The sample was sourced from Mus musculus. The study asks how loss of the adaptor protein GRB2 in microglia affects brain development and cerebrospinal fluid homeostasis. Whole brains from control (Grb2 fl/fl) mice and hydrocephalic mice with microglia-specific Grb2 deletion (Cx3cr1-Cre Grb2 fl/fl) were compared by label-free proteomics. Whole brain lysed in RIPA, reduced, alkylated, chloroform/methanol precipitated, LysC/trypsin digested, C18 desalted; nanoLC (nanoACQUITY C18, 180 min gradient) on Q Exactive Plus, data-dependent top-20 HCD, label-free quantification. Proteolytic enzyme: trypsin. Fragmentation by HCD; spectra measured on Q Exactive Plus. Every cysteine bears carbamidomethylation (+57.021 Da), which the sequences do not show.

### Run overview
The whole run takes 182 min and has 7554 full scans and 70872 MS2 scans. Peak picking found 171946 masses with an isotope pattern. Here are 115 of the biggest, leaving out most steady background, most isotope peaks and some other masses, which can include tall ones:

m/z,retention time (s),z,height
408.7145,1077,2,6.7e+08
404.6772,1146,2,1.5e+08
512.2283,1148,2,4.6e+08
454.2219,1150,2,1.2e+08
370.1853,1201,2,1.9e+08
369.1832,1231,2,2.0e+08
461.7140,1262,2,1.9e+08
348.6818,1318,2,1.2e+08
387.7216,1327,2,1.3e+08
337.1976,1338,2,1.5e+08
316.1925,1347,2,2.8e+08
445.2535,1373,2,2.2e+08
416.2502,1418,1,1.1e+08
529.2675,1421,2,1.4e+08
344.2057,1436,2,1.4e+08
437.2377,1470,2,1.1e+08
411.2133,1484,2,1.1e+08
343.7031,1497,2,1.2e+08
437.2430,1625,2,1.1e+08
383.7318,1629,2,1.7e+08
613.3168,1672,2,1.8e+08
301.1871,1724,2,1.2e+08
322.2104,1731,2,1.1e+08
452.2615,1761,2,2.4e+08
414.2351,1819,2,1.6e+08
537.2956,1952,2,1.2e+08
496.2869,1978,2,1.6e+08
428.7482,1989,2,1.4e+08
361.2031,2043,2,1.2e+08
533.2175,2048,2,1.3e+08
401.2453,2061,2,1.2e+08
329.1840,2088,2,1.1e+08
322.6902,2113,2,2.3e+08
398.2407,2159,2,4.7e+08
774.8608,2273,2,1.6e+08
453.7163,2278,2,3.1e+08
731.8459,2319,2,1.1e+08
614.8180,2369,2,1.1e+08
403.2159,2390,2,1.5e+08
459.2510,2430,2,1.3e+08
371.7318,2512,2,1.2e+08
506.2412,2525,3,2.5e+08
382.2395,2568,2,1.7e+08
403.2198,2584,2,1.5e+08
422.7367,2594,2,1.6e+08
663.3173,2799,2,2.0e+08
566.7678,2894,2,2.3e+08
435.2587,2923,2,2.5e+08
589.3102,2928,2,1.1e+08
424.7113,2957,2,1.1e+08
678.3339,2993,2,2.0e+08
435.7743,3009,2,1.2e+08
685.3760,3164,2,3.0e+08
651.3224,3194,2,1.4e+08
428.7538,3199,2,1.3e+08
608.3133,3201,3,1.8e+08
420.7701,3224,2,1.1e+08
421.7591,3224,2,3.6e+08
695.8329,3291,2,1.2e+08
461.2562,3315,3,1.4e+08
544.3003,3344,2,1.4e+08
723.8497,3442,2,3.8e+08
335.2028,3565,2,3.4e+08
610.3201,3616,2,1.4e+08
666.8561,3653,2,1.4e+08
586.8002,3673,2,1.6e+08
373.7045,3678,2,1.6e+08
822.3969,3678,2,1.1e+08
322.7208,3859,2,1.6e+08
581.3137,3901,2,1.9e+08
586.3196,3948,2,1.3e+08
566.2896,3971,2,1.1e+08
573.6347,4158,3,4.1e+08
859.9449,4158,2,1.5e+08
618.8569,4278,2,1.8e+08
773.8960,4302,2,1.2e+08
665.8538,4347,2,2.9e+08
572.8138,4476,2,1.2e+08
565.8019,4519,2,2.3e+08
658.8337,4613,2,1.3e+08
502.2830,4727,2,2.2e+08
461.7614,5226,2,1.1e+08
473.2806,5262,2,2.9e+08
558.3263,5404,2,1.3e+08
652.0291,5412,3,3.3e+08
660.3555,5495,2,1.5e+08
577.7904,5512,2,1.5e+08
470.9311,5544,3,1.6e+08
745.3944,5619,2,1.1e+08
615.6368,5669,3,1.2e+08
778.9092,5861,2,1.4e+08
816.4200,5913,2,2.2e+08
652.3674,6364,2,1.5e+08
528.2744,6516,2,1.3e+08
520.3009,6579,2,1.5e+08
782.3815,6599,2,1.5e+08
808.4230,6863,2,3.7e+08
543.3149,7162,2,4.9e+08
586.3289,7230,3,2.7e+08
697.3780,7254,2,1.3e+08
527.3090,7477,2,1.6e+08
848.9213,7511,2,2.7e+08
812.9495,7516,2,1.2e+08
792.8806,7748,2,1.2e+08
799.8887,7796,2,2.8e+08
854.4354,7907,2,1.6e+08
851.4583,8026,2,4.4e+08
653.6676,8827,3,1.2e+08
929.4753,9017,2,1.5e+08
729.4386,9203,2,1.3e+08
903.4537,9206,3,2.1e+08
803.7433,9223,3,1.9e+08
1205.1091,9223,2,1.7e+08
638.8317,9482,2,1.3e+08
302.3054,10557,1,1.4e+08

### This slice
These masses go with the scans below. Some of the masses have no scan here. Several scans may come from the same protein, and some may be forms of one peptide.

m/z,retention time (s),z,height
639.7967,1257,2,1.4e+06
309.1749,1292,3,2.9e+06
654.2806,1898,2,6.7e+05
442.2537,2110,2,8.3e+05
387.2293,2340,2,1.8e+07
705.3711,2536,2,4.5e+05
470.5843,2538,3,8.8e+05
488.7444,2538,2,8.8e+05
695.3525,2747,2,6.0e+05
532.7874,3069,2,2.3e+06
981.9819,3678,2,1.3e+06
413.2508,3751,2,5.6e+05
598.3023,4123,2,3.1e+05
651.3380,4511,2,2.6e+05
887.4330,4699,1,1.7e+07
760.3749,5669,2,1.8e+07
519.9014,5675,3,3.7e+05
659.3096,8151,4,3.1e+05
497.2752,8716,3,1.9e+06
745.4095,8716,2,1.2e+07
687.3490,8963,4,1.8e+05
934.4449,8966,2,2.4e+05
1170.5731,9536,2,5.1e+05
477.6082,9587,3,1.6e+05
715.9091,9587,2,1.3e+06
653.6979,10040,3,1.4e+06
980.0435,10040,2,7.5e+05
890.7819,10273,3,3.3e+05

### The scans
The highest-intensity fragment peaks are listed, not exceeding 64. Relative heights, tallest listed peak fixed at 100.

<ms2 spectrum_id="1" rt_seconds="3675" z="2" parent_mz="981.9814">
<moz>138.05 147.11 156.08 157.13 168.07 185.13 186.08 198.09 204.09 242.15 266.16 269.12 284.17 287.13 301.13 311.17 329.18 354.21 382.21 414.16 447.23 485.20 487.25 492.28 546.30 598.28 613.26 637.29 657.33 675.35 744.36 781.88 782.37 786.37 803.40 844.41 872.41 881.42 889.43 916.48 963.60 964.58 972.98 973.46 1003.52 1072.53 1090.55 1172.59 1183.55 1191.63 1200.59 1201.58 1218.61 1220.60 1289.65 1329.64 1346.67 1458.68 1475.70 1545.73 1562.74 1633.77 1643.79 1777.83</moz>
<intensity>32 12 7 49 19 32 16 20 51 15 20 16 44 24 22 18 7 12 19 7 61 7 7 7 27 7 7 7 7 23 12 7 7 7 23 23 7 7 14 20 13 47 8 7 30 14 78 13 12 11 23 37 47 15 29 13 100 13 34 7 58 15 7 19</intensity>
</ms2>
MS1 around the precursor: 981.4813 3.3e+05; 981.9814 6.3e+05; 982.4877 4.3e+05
Interpreted peaks: -
Candidates, best first: no peptide assigned

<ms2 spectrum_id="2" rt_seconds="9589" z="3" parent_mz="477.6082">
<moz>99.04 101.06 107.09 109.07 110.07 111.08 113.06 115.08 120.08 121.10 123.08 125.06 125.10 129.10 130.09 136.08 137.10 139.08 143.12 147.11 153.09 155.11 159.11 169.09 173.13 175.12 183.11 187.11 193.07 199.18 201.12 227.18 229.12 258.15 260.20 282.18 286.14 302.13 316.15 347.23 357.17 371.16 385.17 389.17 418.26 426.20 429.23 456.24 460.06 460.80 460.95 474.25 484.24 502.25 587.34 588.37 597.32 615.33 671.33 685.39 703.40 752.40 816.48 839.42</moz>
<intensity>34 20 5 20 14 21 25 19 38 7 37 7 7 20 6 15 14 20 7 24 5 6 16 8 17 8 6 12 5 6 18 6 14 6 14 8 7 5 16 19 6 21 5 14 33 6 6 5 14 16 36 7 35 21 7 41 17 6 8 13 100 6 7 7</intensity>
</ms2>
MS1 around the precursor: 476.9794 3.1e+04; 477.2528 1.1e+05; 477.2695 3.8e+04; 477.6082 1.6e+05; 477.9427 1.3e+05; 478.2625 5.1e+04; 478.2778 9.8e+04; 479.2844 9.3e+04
Interpreted peaks:
* 147.11 = y1 +K
* 260.20 = y2 +L
* 347.23 = y3 +S
* 418.26 = y4 +A
* 588.37 = y6 +GI
* 703.40 = y7 +N(+0.98)
* 816.48 = y8 +I
* 201.12 = b2 +IS
* 502.25 = b5 +VSD
* 615.33 = b6 +L
* 129.10 = y1-H2O
* 130.09 = y1-NH3
* 685.39 = y7-H2O
* 183.11 = b2-H2O
* 282.18 = b3-H2O
* 484.24 = b5-H2O
* 597.32 = b6-H2O
* 173.13 = a2
* 474.25 = a5
* 587.34 = a6
* 286.14 = internal IN(+0.98)G
* 302.13 = internal VSD
* 316.15 = internal SDL
* 357.17 = internal N(+0.98)GIA
* 389.17 = internal SVSD
* 429.23 = internal SDLI
Candidates, best first:
1. ISVSDLIN(+0.98)GIASLK (confident)
Protein: Leukocyte surface antigen CD47 (Cd47, Q61735)

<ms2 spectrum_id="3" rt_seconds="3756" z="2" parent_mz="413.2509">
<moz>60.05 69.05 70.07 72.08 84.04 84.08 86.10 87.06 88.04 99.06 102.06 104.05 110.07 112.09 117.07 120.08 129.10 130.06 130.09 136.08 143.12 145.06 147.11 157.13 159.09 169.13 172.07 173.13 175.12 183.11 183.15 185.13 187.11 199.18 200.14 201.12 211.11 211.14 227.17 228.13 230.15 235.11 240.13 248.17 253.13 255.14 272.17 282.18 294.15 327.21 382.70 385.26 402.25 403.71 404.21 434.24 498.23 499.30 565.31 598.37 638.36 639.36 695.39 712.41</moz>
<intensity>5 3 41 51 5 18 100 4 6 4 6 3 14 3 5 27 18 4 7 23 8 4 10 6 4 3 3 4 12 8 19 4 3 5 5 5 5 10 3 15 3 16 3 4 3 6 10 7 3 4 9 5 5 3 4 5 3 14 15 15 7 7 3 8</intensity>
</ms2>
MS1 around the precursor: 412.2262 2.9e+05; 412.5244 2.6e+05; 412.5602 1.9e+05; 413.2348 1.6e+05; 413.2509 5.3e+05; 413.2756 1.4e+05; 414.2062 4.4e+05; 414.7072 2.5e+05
Interpreted peaks:
* 175.12 = y1 +R
* 272.17 = y2 +P
* 385.26 = y3 +L
* 499.30 = y4 +N
* 598.37 = y5 +V
* 712.41 = y6 +N
* 228.13 = b2 +LN
* 255.14 = y2-NH3
* 695.39 = y6-NH3
* 211.11 = b2-NH3
* 200.14 = a2
* 183.15 = internal LP-CO
* 211.14 = internal LP
* 70.07 = P immonium
* 72.08 = V immonium
* 86.10 = L/I immonium
* 87.06 = N immonium
* 112.09 = R-NH3 immonium
Candidates, best first:
1. LNVNLPR (confident)
Protein: 1-phosphatidylinositol 4,5-bisphosphate phosphodiesterase eta-2 (Plch2, A2AP18) (or a close relative)

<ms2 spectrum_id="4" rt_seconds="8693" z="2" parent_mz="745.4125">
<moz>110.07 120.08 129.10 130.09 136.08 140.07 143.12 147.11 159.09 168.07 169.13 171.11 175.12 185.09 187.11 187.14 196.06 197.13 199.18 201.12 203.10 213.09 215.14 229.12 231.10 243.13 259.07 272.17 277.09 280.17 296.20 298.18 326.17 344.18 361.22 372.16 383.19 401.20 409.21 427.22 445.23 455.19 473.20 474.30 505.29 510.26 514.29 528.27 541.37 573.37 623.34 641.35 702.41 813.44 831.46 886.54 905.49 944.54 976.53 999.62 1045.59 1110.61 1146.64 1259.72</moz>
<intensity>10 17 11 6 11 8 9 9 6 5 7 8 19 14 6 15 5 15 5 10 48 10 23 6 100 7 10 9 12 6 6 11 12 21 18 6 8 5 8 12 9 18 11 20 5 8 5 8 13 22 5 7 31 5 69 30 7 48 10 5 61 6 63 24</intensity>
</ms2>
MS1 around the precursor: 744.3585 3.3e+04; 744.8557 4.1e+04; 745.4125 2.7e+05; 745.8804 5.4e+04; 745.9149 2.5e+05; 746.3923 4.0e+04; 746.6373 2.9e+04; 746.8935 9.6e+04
Interpreted peaks:
* 175.12 = y1 +R
* 361.22 = y3 +SV
* 474.30 = y4 +L
* 573.37 = y5 +V
* 702.41 = y6 +E
* 831.46 = y7 +E
* 944.54 = y8 +L
* 1045.59 = y9 +T
* 1146.64 = y10 +T
* 1259.72 = y11 +L
* 231.10 = b2 +TE
* 344.18 = b3 +L
* 445.23 = b4 +T
* 813.44 = y7-H2O
* 514.29 = y9-H2O²⁺
* 213.09 = b2-H2O
* 326.17 = b3-H2O
* 427.22 = b4-H2O
* 528.27 = b5-H2O
* 641.35 = b6-H2O
* 203.10 = a2
* 187.11 = internal SV
* 187.14 = internal LT-CO
* 197.13 = internal LT-H2O
* 201.12 = internal LS
* 215.14 = internal LT
* 229.12 = internal EV
* 243.13 = internal EL
Candidates, best first:
1. TELTTLEEVLSVR (confident)
Protein: Protein tweety homolog 1 (Ttyh1, Q9D3A9)

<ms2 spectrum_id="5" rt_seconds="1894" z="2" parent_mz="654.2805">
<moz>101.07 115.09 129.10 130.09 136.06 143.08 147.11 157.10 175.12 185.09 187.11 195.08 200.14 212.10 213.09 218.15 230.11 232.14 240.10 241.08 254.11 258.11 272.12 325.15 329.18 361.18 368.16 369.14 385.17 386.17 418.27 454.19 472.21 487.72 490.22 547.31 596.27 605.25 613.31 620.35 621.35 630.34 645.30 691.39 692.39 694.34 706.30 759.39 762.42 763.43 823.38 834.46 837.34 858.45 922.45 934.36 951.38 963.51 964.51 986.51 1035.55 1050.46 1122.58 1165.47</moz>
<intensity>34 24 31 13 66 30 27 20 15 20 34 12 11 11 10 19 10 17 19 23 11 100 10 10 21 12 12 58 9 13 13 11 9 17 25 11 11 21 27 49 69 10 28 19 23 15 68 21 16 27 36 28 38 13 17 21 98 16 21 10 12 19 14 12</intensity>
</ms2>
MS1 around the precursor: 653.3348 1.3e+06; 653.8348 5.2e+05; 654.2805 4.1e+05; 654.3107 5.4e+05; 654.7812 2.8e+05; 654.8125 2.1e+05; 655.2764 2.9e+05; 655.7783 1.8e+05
Interpreted peaks:
* 175.12 = y1 +R
* 232.14 = y2 +G
* 361.18 = y3 +E
* 490.22 = y4 +E
* 605.25 = y5 +D
* 706.30 = y6 +T
* 837.34 = y7 +M
* 951.38 = y8 +N
* 1165.47 = y10 +DV
* 143.08 = b2 +AA
* 258.11 = b3 +D
* 472.21 = y4-H2O
* 934.36 = y8-NH3
* 240.10 = b3-H2O
* 454.19 = b5-NH3
* 115.09 = a2
* 230.11 = a3
Candidates, best first:
1. AADVNMTDEEGR (confident)
Protein: Acyl-CoA-binding domain-containing protein 6 (Acbd6, Q9D061)
Probably co-isolated: SPSAEAAAPPPGPR (2+), giving b2 185.09, b3 272.12, y6 620.35, y7 691.39, y8 762.42

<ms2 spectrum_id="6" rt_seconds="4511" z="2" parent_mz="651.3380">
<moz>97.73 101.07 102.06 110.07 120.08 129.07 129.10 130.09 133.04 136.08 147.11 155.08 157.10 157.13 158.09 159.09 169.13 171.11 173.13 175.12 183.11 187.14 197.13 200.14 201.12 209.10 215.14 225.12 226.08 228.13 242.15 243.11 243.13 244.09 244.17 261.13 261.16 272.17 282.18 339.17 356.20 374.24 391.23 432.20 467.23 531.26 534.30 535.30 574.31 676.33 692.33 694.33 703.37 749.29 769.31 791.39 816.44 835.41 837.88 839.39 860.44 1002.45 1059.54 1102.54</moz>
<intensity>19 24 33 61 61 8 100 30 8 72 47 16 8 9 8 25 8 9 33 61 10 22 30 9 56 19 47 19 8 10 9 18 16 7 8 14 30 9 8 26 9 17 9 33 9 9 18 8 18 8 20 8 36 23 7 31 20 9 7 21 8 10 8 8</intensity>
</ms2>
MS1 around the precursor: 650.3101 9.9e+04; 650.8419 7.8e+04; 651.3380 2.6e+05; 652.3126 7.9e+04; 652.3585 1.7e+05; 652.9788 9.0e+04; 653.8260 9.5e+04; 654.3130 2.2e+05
Interpreted peaks: -
Candidates, best first: no reliable match

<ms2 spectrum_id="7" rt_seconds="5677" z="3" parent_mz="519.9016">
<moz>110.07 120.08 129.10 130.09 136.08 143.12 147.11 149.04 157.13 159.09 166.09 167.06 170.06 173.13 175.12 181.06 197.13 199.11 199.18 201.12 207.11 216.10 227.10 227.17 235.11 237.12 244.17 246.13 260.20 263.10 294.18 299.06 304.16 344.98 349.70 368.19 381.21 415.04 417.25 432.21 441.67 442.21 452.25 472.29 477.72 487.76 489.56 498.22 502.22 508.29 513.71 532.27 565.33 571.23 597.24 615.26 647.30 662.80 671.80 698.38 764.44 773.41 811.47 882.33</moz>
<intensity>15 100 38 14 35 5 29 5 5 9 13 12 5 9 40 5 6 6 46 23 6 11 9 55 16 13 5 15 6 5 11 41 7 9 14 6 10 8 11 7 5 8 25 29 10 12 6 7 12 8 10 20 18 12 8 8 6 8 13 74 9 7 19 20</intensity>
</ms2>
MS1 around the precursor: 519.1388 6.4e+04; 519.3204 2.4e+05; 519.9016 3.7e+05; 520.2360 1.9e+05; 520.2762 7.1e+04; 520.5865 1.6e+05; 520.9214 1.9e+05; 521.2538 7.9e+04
Interpreted peaks:
* 175.12 = y1 +R
* 304.16 = y2 +E
* 417.25 = y3 +I
* 532.27 = y4 +D
* 615.26 = y10²⁺
* 671.80 = y11²⁺ +L
* 216.10 = b2 +SQ
* 662.80 = y11-H2O²⁺
Candidates, best first:
1. SQLSCVVVDDIER, carrying a calcium ion in place of two protons (+37.947 Da) at an undetermined site (possible)
Protein: Vesicle-fusing ATPase (Nsf, P46460), if the peptide is right

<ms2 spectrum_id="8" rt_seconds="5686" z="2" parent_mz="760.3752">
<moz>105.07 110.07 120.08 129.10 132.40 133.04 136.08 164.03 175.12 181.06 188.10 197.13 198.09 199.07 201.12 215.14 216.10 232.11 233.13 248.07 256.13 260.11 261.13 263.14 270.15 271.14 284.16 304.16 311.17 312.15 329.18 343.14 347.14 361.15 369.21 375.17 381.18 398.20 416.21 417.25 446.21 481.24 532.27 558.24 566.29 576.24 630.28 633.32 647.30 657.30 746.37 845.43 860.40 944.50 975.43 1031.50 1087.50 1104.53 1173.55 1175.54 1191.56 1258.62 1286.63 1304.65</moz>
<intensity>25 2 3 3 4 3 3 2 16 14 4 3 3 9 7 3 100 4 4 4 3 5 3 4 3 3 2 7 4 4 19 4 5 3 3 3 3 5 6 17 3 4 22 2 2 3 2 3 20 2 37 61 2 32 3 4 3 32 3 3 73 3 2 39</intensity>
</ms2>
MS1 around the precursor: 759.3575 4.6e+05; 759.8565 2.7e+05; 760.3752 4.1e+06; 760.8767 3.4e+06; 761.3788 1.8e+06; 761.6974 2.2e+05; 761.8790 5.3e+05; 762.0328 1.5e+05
Interpreted peaks:
* 175.12 = y1 +R
* 304.16 = y2 +E
* 417.25 = y3 +I
* 532.27 = y4 +D
* 647.30 = y5 +D
* 746.37 = y6 +V
* 845.43 = y7 +V
* 944.50 = y8 +V
* 1104.53 = y9 +C
* 1191.56 = y10 +S
* 1304.65 = y11 +L
* 216.10 = b2 +SQ
* 329.18 = b3 +L
* 416.21 = b4 +S
* 576.24 = b5 +C
* 1087.50 = y9-NH3
* 1173.55 = y10-H2O
* 1286.63 = y11-H2O
* 198.09 = b2-H2O
* 199.07 = b2-NH3
* 311.17 = b3-H2O
* 312.15 = b3-NH3
* 398.20 = b4-H2O
* 558.24 = b5-H2O
* 657.30 = b6-H2O
* 188.10 = a2
* 201.12 = internal LS
* 232.11 = internal CV-CO
* 248.07 = internal SC
* 260.11 = internal CV
* 343.14 = internal LSC-H2O
* 347.14 = internal SCV
* 361.15 = internal LSC
* 446.21 = internal SCVV
* 133.04 = C(cam) immonium
Candidates, best first:
1. SQLSCVVVDDIER (confident)
Protein: Vesicle-fusing ATPase (Nsf, P46460)

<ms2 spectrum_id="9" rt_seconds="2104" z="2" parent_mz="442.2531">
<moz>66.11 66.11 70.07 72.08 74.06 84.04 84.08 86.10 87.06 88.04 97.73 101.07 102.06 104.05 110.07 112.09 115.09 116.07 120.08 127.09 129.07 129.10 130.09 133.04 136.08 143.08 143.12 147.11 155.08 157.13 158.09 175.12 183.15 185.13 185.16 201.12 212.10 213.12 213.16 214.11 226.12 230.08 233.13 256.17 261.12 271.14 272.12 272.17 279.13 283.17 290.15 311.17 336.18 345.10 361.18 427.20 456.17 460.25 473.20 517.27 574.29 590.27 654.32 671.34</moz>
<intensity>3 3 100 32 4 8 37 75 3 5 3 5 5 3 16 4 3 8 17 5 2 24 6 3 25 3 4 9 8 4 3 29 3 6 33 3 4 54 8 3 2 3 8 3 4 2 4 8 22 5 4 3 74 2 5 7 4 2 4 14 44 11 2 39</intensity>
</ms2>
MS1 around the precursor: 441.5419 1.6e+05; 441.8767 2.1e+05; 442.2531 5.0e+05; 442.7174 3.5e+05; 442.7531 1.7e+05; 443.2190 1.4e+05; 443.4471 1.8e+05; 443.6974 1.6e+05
Interpreted peaks:
* 175.12 = y1 +R
* 290.15 = y2 +D
* 361.18 = y3 +A
* 460.25 = y4 +V
* 517.27 = y5 +G
* 574.29 = y6 +G
* 671.34 = y7 +P
* 336.18 = y7²⁺
* 213.16 = b2 +VI
* 158.09 = y1-NH3
* 279.13 = y6-NH3²⁺
* 654.32 = y7-NH3
* 185.16 = a2
* 127.09 = internal PG-CO
* 155.08 = internal PG
* 212.10 = internal PGG
* 311.17 = internal PGGV
* 70.07 = P immonium
* 72.08 = V immonium
* 86.10 = L/I immonium
* 88.04 = D immonium
* 112.09 = R-NH3 immonium
Candidates, best first:
1. VIPGGVADR (confident)
Protein: Protein lin-7 homolog B (Lin7b, O88951)

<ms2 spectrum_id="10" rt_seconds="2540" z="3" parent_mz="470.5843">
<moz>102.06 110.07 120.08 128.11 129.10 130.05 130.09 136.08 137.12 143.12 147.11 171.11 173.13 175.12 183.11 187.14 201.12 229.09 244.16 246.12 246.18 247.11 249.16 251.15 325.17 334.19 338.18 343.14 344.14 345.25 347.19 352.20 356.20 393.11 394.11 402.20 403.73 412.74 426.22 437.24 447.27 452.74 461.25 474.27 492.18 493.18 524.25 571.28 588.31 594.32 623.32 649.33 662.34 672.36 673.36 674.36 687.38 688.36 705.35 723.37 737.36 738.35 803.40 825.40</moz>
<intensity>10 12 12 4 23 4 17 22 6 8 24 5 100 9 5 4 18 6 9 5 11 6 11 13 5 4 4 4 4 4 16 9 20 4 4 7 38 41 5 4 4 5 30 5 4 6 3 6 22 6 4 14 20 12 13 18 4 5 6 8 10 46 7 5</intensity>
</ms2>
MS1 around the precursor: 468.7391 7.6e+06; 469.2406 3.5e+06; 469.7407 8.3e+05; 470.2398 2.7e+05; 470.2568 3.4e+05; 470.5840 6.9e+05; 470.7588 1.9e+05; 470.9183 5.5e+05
Interpreted peaks:
* 147.11 = y1 +K
* 246.18 = y2 +V
* 474.27 = y4 +NN
* 588.31 = y5 +N
* 687.38 = y6 +V
* 251.15 = b2 +LH
* 352.20 = b3 +T
* 594.32 = b5 +LE
* 723.37 = b6 +E
* 129.10 = y1-H2O
* 130.09 = y1-NH3
* 571.28 = y5-NH3
* 334.19 = b3-H2O
* 447.27 = b4-H2O
* 705.35 = b6-H2O
* 623.32 = b11-H2O²⁺
* 102.06 = E immonium
* 110.07 = H immonium
Candidates, best first:
1. LHTLEEVNNNVK (confident)
Protein: ADP-ribosylation factor-binding protein GGA3 (Gga3, Q8BMI3)

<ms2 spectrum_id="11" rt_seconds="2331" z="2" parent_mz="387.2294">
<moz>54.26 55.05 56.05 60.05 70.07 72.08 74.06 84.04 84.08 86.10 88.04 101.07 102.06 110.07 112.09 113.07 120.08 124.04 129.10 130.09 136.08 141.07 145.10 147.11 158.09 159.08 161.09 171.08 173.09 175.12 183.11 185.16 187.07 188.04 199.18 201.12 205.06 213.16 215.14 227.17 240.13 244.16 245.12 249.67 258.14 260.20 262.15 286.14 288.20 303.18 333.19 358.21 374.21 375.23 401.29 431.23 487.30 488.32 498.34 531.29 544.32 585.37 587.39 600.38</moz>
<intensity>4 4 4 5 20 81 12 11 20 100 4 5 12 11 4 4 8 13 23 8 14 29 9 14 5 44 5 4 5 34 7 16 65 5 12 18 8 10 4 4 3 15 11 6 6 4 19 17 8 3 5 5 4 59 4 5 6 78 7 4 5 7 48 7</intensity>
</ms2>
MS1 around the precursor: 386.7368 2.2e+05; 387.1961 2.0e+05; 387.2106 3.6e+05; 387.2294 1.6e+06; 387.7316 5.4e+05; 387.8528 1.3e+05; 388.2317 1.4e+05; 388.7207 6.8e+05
Interpreted peaks:
* 175.12 = y1 +R
* 262.15 = y2 +S
* 375.23 = y3 +I
* 488.32 = y4 +L
* 587.39 = y5 +V
* 187.07 = b2 +GE
* 286.14 = b3 +V
* 158.09 = y1-NH3
* 245.12 = y2-NH3
* 358.21 = y3-NH3
* 159.08 = a2
* 258.14 = a3
* 183.11 = internal IS-H2O
* 185.16 = internal VL-CO
* 199.18 = internal LI-CO
* 201.12 = internal IS
* 213.16 = internal VL
* 227.17 = internal LI
* 60.05 = S immonium
* 72.08 = V immonium
* 84.04 = E-H2O immonium
* 86.10 = L/I immonium
* 102.06 = E immonium
* 112.09 = R-NH3 immonium
Candidates, best first:
1. GEVLISR (likely)

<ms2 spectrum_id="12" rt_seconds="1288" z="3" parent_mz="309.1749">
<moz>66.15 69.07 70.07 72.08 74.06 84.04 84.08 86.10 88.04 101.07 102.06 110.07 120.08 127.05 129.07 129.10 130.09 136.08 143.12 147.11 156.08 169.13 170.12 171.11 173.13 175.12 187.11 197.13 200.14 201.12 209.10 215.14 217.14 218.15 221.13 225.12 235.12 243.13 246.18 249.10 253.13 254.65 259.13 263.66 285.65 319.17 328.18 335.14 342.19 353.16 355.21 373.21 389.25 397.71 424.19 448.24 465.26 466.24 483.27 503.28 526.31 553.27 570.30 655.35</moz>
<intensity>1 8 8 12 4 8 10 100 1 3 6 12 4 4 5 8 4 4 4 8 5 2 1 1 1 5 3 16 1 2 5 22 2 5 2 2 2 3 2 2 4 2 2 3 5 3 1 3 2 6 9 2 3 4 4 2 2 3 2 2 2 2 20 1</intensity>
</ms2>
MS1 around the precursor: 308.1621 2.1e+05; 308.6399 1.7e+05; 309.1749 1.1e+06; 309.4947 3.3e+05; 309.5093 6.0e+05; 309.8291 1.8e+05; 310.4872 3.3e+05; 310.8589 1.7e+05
Interpreted peaks:
* 147.11 = y1 +K
* 74.06 = y1²⁺
* 218.15 = y2 +A
* 355.21 = y3 +H
* 483.27 = y4 +Q
* 570.30 = y5 +S
* 285.65 = y5²⁺
* 342.19 = y6²⁺ +I
* 243.13 = b2 +IE
* 129.10 = y1-H2O
* 130.09 = y1-NH3
* 200.14 = y2-H2O
* 201.12 = y2-NH3
* 465.26 = y4-H2O
* 466.24 = y4-NH3
* 553.27 = y5-NH3
* 397.71 = y7-H2O²⁺
* 225.12 = b2-H2O
* 215.14 = a2
* 209.10 = internal HA
* 335.14 = internal SQH-H2O
* 353.16 = internal SQH
* 424.19 = internal SQHA
* 84.04 = E-H2O immonium
* 84.08 = K-NH3 immonium
* 86.10 = L/I immonium
* 101.07 = Q immonium
* 102.06 = E immonium
* 110.07 = H immonium
Candidates, best first:
1. IEISQHAK (confident)
Protein: Large ribosomal subunit protein eL43 (Rpl37a, P61514)

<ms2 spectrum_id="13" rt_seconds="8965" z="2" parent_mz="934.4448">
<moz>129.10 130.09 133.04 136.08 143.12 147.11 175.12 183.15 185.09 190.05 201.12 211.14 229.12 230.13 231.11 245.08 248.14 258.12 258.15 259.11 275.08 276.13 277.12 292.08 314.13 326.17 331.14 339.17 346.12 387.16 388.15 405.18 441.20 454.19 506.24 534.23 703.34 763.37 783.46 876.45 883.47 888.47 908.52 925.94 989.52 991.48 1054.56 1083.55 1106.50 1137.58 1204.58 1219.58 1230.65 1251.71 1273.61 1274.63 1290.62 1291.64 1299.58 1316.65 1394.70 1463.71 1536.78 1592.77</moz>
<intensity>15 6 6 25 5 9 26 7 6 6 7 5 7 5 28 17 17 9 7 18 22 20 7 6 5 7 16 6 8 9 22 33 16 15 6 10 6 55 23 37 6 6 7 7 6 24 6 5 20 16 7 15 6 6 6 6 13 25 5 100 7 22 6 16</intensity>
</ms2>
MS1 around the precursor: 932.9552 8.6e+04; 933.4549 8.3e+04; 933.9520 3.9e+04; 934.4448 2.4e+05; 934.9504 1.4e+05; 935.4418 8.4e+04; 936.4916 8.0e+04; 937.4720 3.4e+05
Interpreted peaks:
* 175.12 = y1 +R
* 763.37 = y6
* 876.45 = y7 +L
* 991.48 = y8 +D
* 1106.50 = y9 +D
* 1316.65 = y11 +PL
* 1463.71 = y12 +F
* 276.13 = b2 +QF
* 405.18 = b3 +E
* 258.12 = b2-H2O
* 259.11 = b2-NH3
* 387.16 = b3-H2O
* 388.15 = b3-NH3
* 534.23 = b4-H2O
* 248.14 = a2
* 925.94 = p-NH3²⁺
* 183.15 = internal PL-CO
* 185.09 = internal PS
* 201.12 = internal LD-CO
* 211.14 = internal PL
* 229.12 = internal LD
* 277.12 = internal FE
* 326.17 = internal PLD
* 441.20 = internal PLDD
Candidates, best first:
1. QFEFPLDDLPSEFQR (confident)
Protein: Disintegrin and metalloproteinase domain-containing protein 22 (Adam22, Q9R1V6)

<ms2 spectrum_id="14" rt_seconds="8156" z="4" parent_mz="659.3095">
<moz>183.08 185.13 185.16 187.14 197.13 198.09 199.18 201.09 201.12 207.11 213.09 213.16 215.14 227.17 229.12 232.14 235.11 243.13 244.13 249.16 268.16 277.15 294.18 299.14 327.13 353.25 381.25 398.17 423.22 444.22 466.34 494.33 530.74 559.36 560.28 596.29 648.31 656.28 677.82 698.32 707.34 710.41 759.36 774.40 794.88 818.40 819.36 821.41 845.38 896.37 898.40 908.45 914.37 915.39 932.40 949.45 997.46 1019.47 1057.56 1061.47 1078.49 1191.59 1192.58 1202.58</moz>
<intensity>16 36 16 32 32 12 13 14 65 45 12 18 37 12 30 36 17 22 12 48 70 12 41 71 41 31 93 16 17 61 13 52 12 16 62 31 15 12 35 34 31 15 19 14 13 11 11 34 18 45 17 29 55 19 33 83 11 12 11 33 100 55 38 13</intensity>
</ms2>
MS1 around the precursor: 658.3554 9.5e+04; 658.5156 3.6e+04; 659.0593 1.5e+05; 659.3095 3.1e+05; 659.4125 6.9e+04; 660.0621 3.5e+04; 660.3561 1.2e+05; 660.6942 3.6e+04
Interpreted peaks: -
Candidates, best first: none found

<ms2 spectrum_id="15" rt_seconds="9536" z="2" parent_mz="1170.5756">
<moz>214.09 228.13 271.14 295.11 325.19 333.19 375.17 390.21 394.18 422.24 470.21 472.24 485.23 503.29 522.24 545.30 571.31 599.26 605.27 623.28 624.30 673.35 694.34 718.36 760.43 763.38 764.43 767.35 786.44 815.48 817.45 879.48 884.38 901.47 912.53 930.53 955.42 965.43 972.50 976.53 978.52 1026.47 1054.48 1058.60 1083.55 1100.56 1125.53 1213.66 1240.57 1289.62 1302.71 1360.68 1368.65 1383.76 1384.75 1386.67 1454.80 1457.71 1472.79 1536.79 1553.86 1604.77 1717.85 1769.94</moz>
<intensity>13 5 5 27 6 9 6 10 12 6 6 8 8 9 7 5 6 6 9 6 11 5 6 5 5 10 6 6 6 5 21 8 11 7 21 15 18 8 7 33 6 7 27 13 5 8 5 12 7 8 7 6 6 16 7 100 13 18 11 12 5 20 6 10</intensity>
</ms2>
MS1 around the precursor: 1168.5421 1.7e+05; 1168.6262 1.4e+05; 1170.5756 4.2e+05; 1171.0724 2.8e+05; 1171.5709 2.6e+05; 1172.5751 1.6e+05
Interpreted peaks:
* 333.19 = y2 +WK
* 503.29 = y4 +AV
* 763.38 = y6 +ME
* 965.43 = y8 +SD
* 1289.62 = y11 +PNI
* 1386.67 = y12 +P
* 1457.71 = y13 +A
* 1604.77 = y14 +F
* 1717.85 = y15 +I
* 295.11 = b2 +FM(+15.99)
* 394.18 = b3 +V
* 522.24 = b4 +Q
* 623.28 = b5 +T
* 1368.65 = y12-H2O
* 605.27 = b5-H2O
* 718.36 = b6-H2O
* 325.19 = internal PNI
* 375.17 = internal M(+15.99)VQ
* 422.24 = internal PPNI
* 624.30 = internal PPNISD
Candidates, best first:
1. FM(+15.99)VQTIFAPPNISDMEAVWK (confident)
Protein: Vesicle-associated membrane protein-associated protein A (Vapa, Q9WV55)

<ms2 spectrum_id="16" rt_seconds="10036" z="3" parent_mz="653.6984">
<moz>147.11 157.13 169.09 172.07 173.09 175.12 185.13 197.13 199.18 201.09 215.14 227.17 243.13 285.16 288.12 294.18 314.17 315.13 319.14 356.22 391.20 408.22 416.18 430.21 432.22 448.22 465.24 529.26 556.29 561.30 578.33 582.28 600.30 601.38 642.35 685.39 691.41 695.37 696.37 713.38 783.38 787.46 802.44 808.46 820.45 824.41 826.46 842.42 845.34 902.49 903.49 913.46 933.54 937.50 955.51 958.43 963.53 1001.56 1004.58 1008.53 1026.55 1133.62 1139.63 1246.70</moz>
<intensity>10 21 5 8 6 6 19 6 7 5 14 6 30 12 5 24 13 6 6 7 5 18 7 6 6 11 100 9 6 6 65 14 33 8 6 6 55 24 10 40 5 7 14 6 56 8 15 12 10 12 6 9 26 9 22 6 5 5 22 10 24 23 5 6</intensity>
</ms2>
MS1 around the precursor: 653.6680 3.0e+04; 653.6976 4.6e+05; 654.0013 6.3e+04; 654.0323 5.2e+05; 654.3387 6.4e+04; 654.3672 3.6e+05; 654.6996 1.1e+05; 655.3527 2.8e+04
Interpreted peaks:
* 147.11 = y1 +K
* 294.18 = y2 +F
* 408.22 = y3 +N
* 465.24 = y4 +G
* 578.33 = y5 +L
* 691.41 = y6 +L
* 820.45 = y7 +E
* 933.54 = y8 +L
* 1004.58 = y9 +A
* 1133.62 = y10 +E
* 1246.70 = y11 +L
* 185.13 = b2 +IA
* 600.30 = b6
* 713.38 = b7 +L
* 826.46 = b8 +L
* 955.51 = b9 +E
* 1026.55 = b10 +A
* 1139.63 = b11 +L
* 391.20 = y3-NH3
* 448.22 = y4-NH3
* 561.30 = y5-NH3
* 802.44 = y7-H2O
* 582.28 = b6-H2O
* 695.37 = b7-H2O
* 808.46 = b8-H2O
* 937.50 = b9-H2O
* 1008.53 = b10-H2O
* 157.13 = a2
* 685.39 = a7
* 172.07 = internal GN
* 173.09 = internal AT
* 199.18 = internal LL-CO
* 201.09 = internal EA
* 215.14 = internal LE-CO
* 227.17 = internal LL
* 243.13 = internal LE
* 285.16 = internal LGN
* 288.12 = internal TGE
* 314.17 = internal LEA
* 315.13 = internal GEQ
* 319.14 = internal GNF
* 356.22 = internal LLE
* 416.18 = internal TGEQ
* 432.22 = internal LGNF
Candidates, best first:
1. IATGEQLLEALELLGNFK (confident)
Protein: Vesicle-fusing ATPase (Nsf, P46460)

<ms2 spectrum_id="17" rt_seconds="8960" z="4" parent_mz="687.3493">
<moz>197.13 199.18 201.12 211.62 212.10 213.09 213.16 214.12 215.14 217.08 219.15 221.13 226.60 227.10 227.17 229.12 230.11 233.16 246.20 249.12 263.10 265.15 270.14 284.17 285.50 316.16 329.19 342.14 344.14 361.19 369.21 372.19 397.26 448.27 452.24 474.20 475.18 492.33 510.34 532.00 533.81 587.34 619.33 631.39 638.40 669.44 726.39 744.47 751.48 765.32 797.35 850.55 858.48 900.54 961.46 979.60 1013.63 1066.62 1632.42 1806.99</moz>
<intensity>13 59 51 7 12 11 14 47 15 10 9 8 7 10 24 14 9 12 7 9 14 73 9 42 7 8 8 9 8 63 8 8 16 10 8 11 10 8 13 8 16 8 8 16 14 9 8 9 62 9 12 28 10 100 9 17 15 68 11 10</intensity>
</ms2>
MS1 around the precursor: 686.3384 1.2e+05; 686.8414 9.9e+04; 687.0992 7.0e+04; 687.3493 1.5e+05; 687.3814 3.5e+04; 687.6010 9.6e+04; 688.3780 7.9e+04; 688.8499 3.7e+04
Interpreted peaks:
* 284.17 = y2 +HK
* 397.26 = y3 +L
* 510.34 = y4 +L
* 638.40 = y5 +Q
* 751.48 = y6 +L
* 850.55 = y7 +V
* 979.60 = y8 +E
* 1066.62 = y9 +S
* 533.81 = y9²⁺
* 230.11 = b2 +QT
* 212.10 = b2-H2O
* 213.09 = b2-NH3
* 474.20 = b4-H2O
* 475.18 = b4-NH3
Candidates, best first:
1. QTFDEADKNGDGSLSISEVLQLLHK picked at isotope +2 (likely)
2. QTFDEADKN(+0.98)GDGSLSISEVLQLLHK picked at isotope +1 (unlikely)
Protein: 1-phosphatidylinositol 4,5-bisphosphate phosphodiesterase eta-2 (Plch2, A2AP18)

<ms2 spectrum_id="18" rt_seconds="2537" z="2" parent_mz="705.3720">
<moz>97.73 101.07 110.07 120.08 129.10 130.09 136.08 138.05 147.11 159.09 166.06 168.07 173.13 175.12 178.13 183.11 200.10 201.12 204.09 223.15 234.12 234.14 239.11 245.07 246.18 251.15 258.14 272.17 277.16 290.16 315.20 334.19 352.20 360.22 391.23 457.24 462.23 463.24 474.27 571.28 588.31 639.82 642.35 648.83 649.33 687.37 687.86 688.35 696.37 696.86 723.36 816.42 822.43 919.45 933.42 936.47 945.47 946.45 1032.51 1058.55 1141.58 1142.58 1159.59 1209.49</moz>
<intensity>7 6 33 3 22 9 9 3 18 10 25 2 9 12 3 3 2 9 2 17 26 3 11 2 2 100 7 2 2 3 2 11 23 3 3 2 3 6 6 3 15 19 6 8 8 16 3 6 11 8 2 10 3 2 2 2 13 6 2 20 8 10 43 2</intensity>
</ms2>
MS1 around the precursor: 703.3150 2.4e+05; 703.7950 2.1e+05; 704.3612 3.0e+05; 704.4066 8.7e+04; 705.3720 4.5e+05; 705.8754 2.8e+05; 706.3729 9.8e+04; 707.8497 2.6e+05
The same neutral mass as scan 10, in a different charge state and at about the same time. The peaks in common include scan 10's b2, b3, b6, y1, y2, y4, y5 and y6.
Interpreted peaks:
* 147.11 = y1 +K
* 246.18 = y2 +V
* 360.22 = y3 +N
* 474.27 = y4 +N
* 588.31 = y5 +N
* 687.37 = y6 +V
* 816.42 = y7 +E
* 945.47 = y8 +E
* 1058.55 = y9 +L
* 1159.59 = y10 +T
* 648.83 = y11²⁺ +H
* 251.15 = b2 +LH
* 352.20 = b3 +T
* 723.36 = b6 +LEE
* 822.43 = b7 +V
* 936.47 = b8 +N
* 129.10 = y1-H2O
* 130.09 = y1-NH3
* 457.24 = y4-NH3
* 571.28 = y5-NH3
* 1141.58 = y10-H2O
* 1142.58 = y10-NH3
* 639.82 = y11-H2O²⁺
* 334.19 = b3-H2O
* 919.45 = b8-NH3
* 1032.51 = b9-H2O
* 223.15 = a2
* 696.37 = p-H2O²⁺
* 696.86 = p-NH3²⁺
* 239.11 = internal HT
* 110.07 = H immonium
* 649.33 = y11²⁺ 13C
Candidates, best first:
1. LHTLEEVNNNVK (confident)
Protein: ADP-ribosylation factor-binding protein GGA3 (Gga3, Q8BMI3)

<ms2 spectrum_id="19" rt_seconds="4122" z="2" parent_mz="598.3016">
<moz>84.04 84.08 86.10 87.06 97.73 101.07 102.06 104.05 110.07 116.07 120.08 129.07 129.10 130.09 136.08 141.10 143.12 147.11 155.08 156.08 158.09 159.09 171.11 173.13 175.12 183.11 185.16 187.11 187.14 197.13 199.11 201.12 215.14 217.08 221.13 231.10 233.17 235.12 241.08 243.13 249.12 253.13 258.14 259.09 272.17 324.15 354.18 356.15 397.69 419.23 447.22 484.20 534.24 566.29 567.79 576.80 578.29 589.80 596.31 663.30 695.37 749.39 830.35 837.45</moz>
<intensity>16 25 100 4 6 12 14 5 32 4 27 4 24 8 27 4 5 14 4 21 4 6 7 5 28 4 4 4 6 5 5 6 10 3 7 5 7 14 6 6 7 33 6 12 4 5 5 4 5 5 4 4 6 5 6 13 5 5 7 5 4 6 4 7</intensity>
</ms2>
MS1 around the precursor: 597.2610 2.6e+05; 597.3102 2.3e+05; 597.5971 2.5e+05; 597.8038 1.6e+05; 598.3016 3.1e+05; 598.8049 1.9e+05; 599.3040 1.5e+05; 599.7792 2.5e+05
Interpreted peaks:
* 156.08 = y1 +H
* 253.13 = y2 +P
* 354.18 = y3 +T
* 596.31 = y5 +EL
* 695.37 = y6 +V
* 258.14 = b3 +SGL
* 235.12 = y2-H2O
* 578.29 = y5-H2O
* 484.20 = b5-NH3
* 84.04 = E-H2O immonium
* 86.10 = L/I immonium
* 87.06 = N immonium
* 102.06 = E immonium
* 110.07 = H immonium
Candidates, best first:
1. SGLENVELTPH (confident)
Protein: Protein FAM171B (Fam171b, Q14CH0)

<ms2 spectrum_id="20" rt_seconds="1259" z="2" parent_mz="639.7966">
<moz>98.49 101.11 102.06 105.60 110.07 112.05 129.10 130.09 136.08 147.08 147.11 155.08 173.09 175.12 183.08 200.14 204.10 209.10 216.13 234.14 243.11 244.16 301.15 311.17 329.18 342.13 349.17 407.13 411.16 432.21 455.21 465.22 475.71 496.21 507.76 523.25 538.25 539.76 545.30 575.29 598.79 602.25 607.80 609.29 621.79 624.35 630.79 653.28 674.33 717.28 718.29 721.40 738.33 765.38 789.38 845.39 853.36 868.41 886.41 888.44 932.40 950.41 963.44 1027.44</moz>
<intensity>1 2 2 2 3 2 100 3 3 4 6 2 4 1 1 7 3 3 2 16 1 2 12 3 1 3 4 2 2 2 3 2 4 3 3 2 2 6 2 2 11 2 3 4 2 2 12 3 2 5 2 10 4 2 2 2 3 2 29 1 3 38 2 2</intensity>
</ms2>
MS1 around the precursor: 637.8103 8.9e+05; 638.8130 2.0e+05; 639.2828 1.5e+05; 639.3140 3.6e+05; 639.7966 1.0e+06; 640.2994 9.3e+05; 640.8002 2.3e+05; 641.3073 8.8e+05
Interpreted peaks:
* 147.11 = y1 +K
* 234.14 = y2 +S
* 349.17 = y3 +D
* 496.21 = y4 +M(+15.99)
* 609.29 = y5 +L
* 738.33 = y6 +E
* 853.36 = y7 +D
* 950.41 = y8 +P
* 475.71 = y8²⁺
* 539.76 = y9²⁺ +K
* 329.18 = b3 +EAK
* 129.10 = y1-H2O
* 130.09 = y1-NH3
* 216.13 = y2-H2O
* 432.21 = y4-CH4SO
* 674.33 = y6-CH4SO
* 886.41 = y8-CH4SO
* 932.40 = y8-H2O
* 507.76 = y9-CH4SO²⁺
* 183.08 = b2-H2O
* 311.17 = b3-H2O
* 523.25 = b5-H2O
* 653.28 = b6-NH3
* 765.38 = b7-H2O
* 1027.44 = b9-H2O
* 102.06 = a1
* 173.09 = a2
* 607.80 = p-CH4SO²⁺
* 630.79 = p-H2O²⁺
* 342.13 = internal PDE
* 455.21 = internal PDEL
* 602.25 = internal PDELM(+15.99)
* 717.28 = internal PDELM(+15.99)D
* 101.11 = K immonium
Candidates, best first:
1. EAKPDELM(+15.99)DSK (confident)
Protein: Vesicle-associated membrane protein-associated protein A (Vapa, Q9WV55)

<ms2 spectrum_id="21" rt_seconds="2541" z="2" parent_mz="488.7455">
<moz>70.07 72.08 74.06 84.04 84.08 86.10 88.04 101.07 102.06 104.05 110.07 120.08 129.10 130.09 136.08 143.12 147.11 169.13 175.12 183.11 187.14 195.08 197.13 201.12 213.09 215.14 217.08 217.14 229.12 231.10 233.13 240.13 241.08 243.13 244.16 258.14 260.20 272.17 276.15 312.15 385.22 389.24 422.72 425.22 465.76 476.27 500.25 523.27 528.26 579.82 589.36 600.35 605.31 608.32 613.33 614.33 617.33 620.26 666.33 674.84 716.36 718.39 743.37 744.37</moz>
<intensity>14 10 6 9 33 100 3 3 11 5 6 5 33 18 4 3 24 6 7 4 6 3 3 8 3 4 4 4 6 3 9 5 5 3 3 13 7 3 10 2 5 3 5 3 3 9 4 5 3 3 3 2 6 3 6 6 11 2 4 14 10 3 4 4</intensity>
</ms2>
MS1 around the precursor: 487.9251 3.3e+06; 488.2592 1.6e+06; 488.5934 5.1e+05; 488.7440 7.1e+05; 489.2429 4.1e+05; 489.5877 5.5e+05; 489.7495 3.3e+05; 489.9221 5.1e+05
Interpreted peaks:
* 147.11 = y1 +K
* 260.20 = y2 +L
* 389.24 = y3 +E
* 476.27 = y4 +S
* 589.36 = y5 +I
* 718.39 = y6 +E
* 129.10 = y1-H2O
* 130.09 = y1-NH3
* 241.08 = b2-H2O
* 102.06 = a1
* 231.10 = a2
* 84.04 = E-H2O immonium
* 84.08 = K-NH3 immonium
* 86.10 = L/I immonium
Candidates, best first:
1. EEEISELK (probable)
2. EELTDIEK (unlikely)
Protein: Liprin-alpha-2 (Ppfia2, Q8BSS9)

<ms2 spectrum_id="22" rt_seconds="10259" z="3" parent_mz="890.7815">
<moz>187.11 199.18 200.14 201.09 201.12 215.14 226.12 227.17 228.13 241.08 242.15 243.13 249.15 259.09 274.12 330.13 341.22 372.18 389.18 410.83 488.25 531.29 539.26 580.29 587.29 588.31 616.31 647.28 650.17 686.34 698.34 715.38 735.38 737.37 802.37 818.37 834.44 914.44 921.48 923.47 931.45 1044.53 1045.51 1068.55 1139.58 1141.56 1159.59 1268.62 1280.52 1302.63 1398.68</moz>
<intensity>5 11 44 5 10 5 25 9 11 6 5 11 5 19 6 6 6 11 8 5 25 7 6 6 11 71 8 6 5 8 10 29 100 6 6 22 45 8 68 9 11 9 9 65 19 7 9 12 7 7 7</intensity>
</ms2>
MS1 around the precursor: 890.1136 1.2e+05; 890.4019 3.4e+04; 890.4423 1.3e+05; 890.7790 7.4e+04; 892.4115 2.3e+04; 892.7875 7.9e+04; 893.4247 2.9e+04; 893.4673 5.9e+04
Interpreted peaks: -
Candidates, best first: no peptide assigned

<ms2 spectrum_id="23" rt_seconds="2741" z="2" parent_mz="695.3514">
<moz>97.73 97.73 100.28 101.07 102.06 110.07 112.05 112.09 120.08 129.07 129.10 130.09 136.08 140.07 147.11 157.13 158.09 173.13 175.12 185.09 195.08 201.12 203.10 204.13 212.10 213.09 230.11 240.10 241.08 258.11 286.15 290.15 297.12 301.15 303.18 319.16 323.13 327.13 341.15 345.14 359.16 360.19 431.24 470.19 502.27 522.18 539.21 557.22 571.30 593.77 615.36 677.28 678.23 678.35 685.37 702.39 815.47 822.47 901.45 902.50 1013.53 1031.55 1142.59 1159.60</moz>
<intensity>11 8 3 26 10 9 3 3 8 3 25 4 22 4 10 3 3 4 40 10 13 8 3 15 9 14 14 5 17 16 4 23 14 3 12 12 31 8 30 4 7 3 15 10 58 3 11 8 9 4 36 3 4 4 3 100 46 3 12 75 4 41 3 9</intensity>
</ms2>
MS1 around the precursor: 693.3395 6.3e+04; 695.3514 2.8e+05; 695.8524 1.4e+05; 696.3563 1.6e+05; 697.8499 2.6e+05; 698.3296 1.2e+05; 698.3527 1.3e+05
Interpreted peaks:
* 175.12 = y1 +R
* 303.18 = y2 +Q
* 431.24 = y3 +Q
* 502.27 = y4 +A
* 615.36 = y5 +L
* 702.39 = y6 +S
* 815.47 = y7 +L
* 902.50 = y8 +S
* 1031.55 = y9 +E
* 1159.60 = y10 +Q
* 359.16 = b3 +ETQ
* 158.09 = y1-NH3
* 286.15 = y2-NH3
* 685.37 = y6-NH3
* 1013.53 = y9-H2O
* 1142.59 = y10-NH3
* 571.30 = y10-H2O²⁺
* 213.09 = b2-H2O
* 341.15 = b3-H2O
* 470.19 = b4-H2O
* 557.22 = b5-H2O
* 102.06 = a1
* 203.10 = a2
* 173.13 = internal SL-CO
* 201.12 = internal SL
* 212.10 = internal TQ-H2O
* 230.11 = internal TQ
* 240.10 = internal QE-H2O
* 258.11 = internal QE
* 327.13 = internal QES-H2O
* 345.14 = internal QES
* 101.07 = Q immonium
* 112.09 = R-NH3 immonium
Candidates, best first:
1. ETQESLSLAQQR (confident)
Protein: Liprin-alpha-2 (Ppfia2, Q8BSS9)

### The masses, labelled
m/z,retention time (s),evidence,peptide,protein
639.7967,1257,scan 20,EAKPDELM(+15.99)DSK,Vapa
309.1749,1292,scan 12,IEISQHAK,Rpl37a
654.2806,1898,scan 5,AADVNMTDEEGR,Acbd6
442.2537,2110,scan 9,VIPGGVADR,Lin7b
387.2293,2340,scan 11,GEVLISR (uncertain),-
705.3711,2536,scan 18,LHTLEEVNNNVK,Gga3
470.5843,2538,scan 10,LHTLEEVNNNVK,Gga3
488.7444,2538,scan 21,EEEISELK,Ppfia2
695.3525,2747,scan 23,ETQESLSLAQQR,Ppfia2
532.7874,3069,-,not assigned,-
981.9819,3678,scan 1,not assigned,-
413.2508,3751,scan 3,LNVNLPR,Plch2 (or a close relative)
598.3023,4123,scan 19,SGLENVELTPH,Fam171b
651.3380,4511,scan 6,not assigned,-
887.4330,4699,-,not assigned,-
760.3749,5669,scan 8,SQLSCVVVDDIER,Nsf
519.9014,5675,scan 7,SQLSCVVVDDIER + a calcium ion in place of two protons (+37.947 Da) (site open) (only a guess),"Nsf, if the peptide is right"
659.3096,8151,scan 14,not assigned,-
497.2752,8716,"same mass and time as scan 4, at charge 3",TELTTLEEVLSVR,Ttyh1
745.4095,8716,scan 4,TELTTLEEVLSVR,Ttyh1
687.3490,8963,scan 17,QTFDEADKNGDGSLSISEVLQLLHK picked at isotope +2 (uncertain),Plch2
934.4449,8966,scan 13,QFEFPLDDLPSEFQR,Adam22
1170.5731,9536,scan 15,FM(+15.99)VQTIFAPPNISDMEAVWK,Vapa
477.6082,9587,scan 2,ISVSDLIN(+0.98)GIASLK,Cd47
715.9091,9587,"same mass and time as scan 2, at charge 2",ISVSDLIN(+0.98)GIASLK,Cd47
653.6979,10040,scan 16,IATGEQLLEALELLGNFK,Nsf
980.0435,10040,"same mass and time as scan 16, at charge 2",IATGEQLLEALELLGNFK,Nsf
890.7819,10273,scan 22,not assigned,-

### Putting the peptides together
- Scans 3 and 17: 2 peptides of 1-phosphatidylinositol 4,5-bisphosphate phosphodiesterase eta-2 (Plch2, A2AP18). These scans cover residues 250-281 of its 1501 residues. 1 of the peptides could also come from a close relative.
- Scans 8 and 16: 2 peptides of Vesicle-fusing ATPase (Nsf, P46460). These scans cover residues 595-607 and 670-687 of its 744 residues. Scan 7 may belong here too.
- Scans 15 and 20: 2 peptides of Vesicle-associated membrane protein-associated protein A (Vapa, Q9WV55). These scans cover residues 95-125 of its 249 residues.
- Scans 21 and 23: 2 peptides of Liprin-alpha-2 (Ppfia2, Q8BSS9). These scans cover residues 51-62 and 121-128 of its 1257 residues.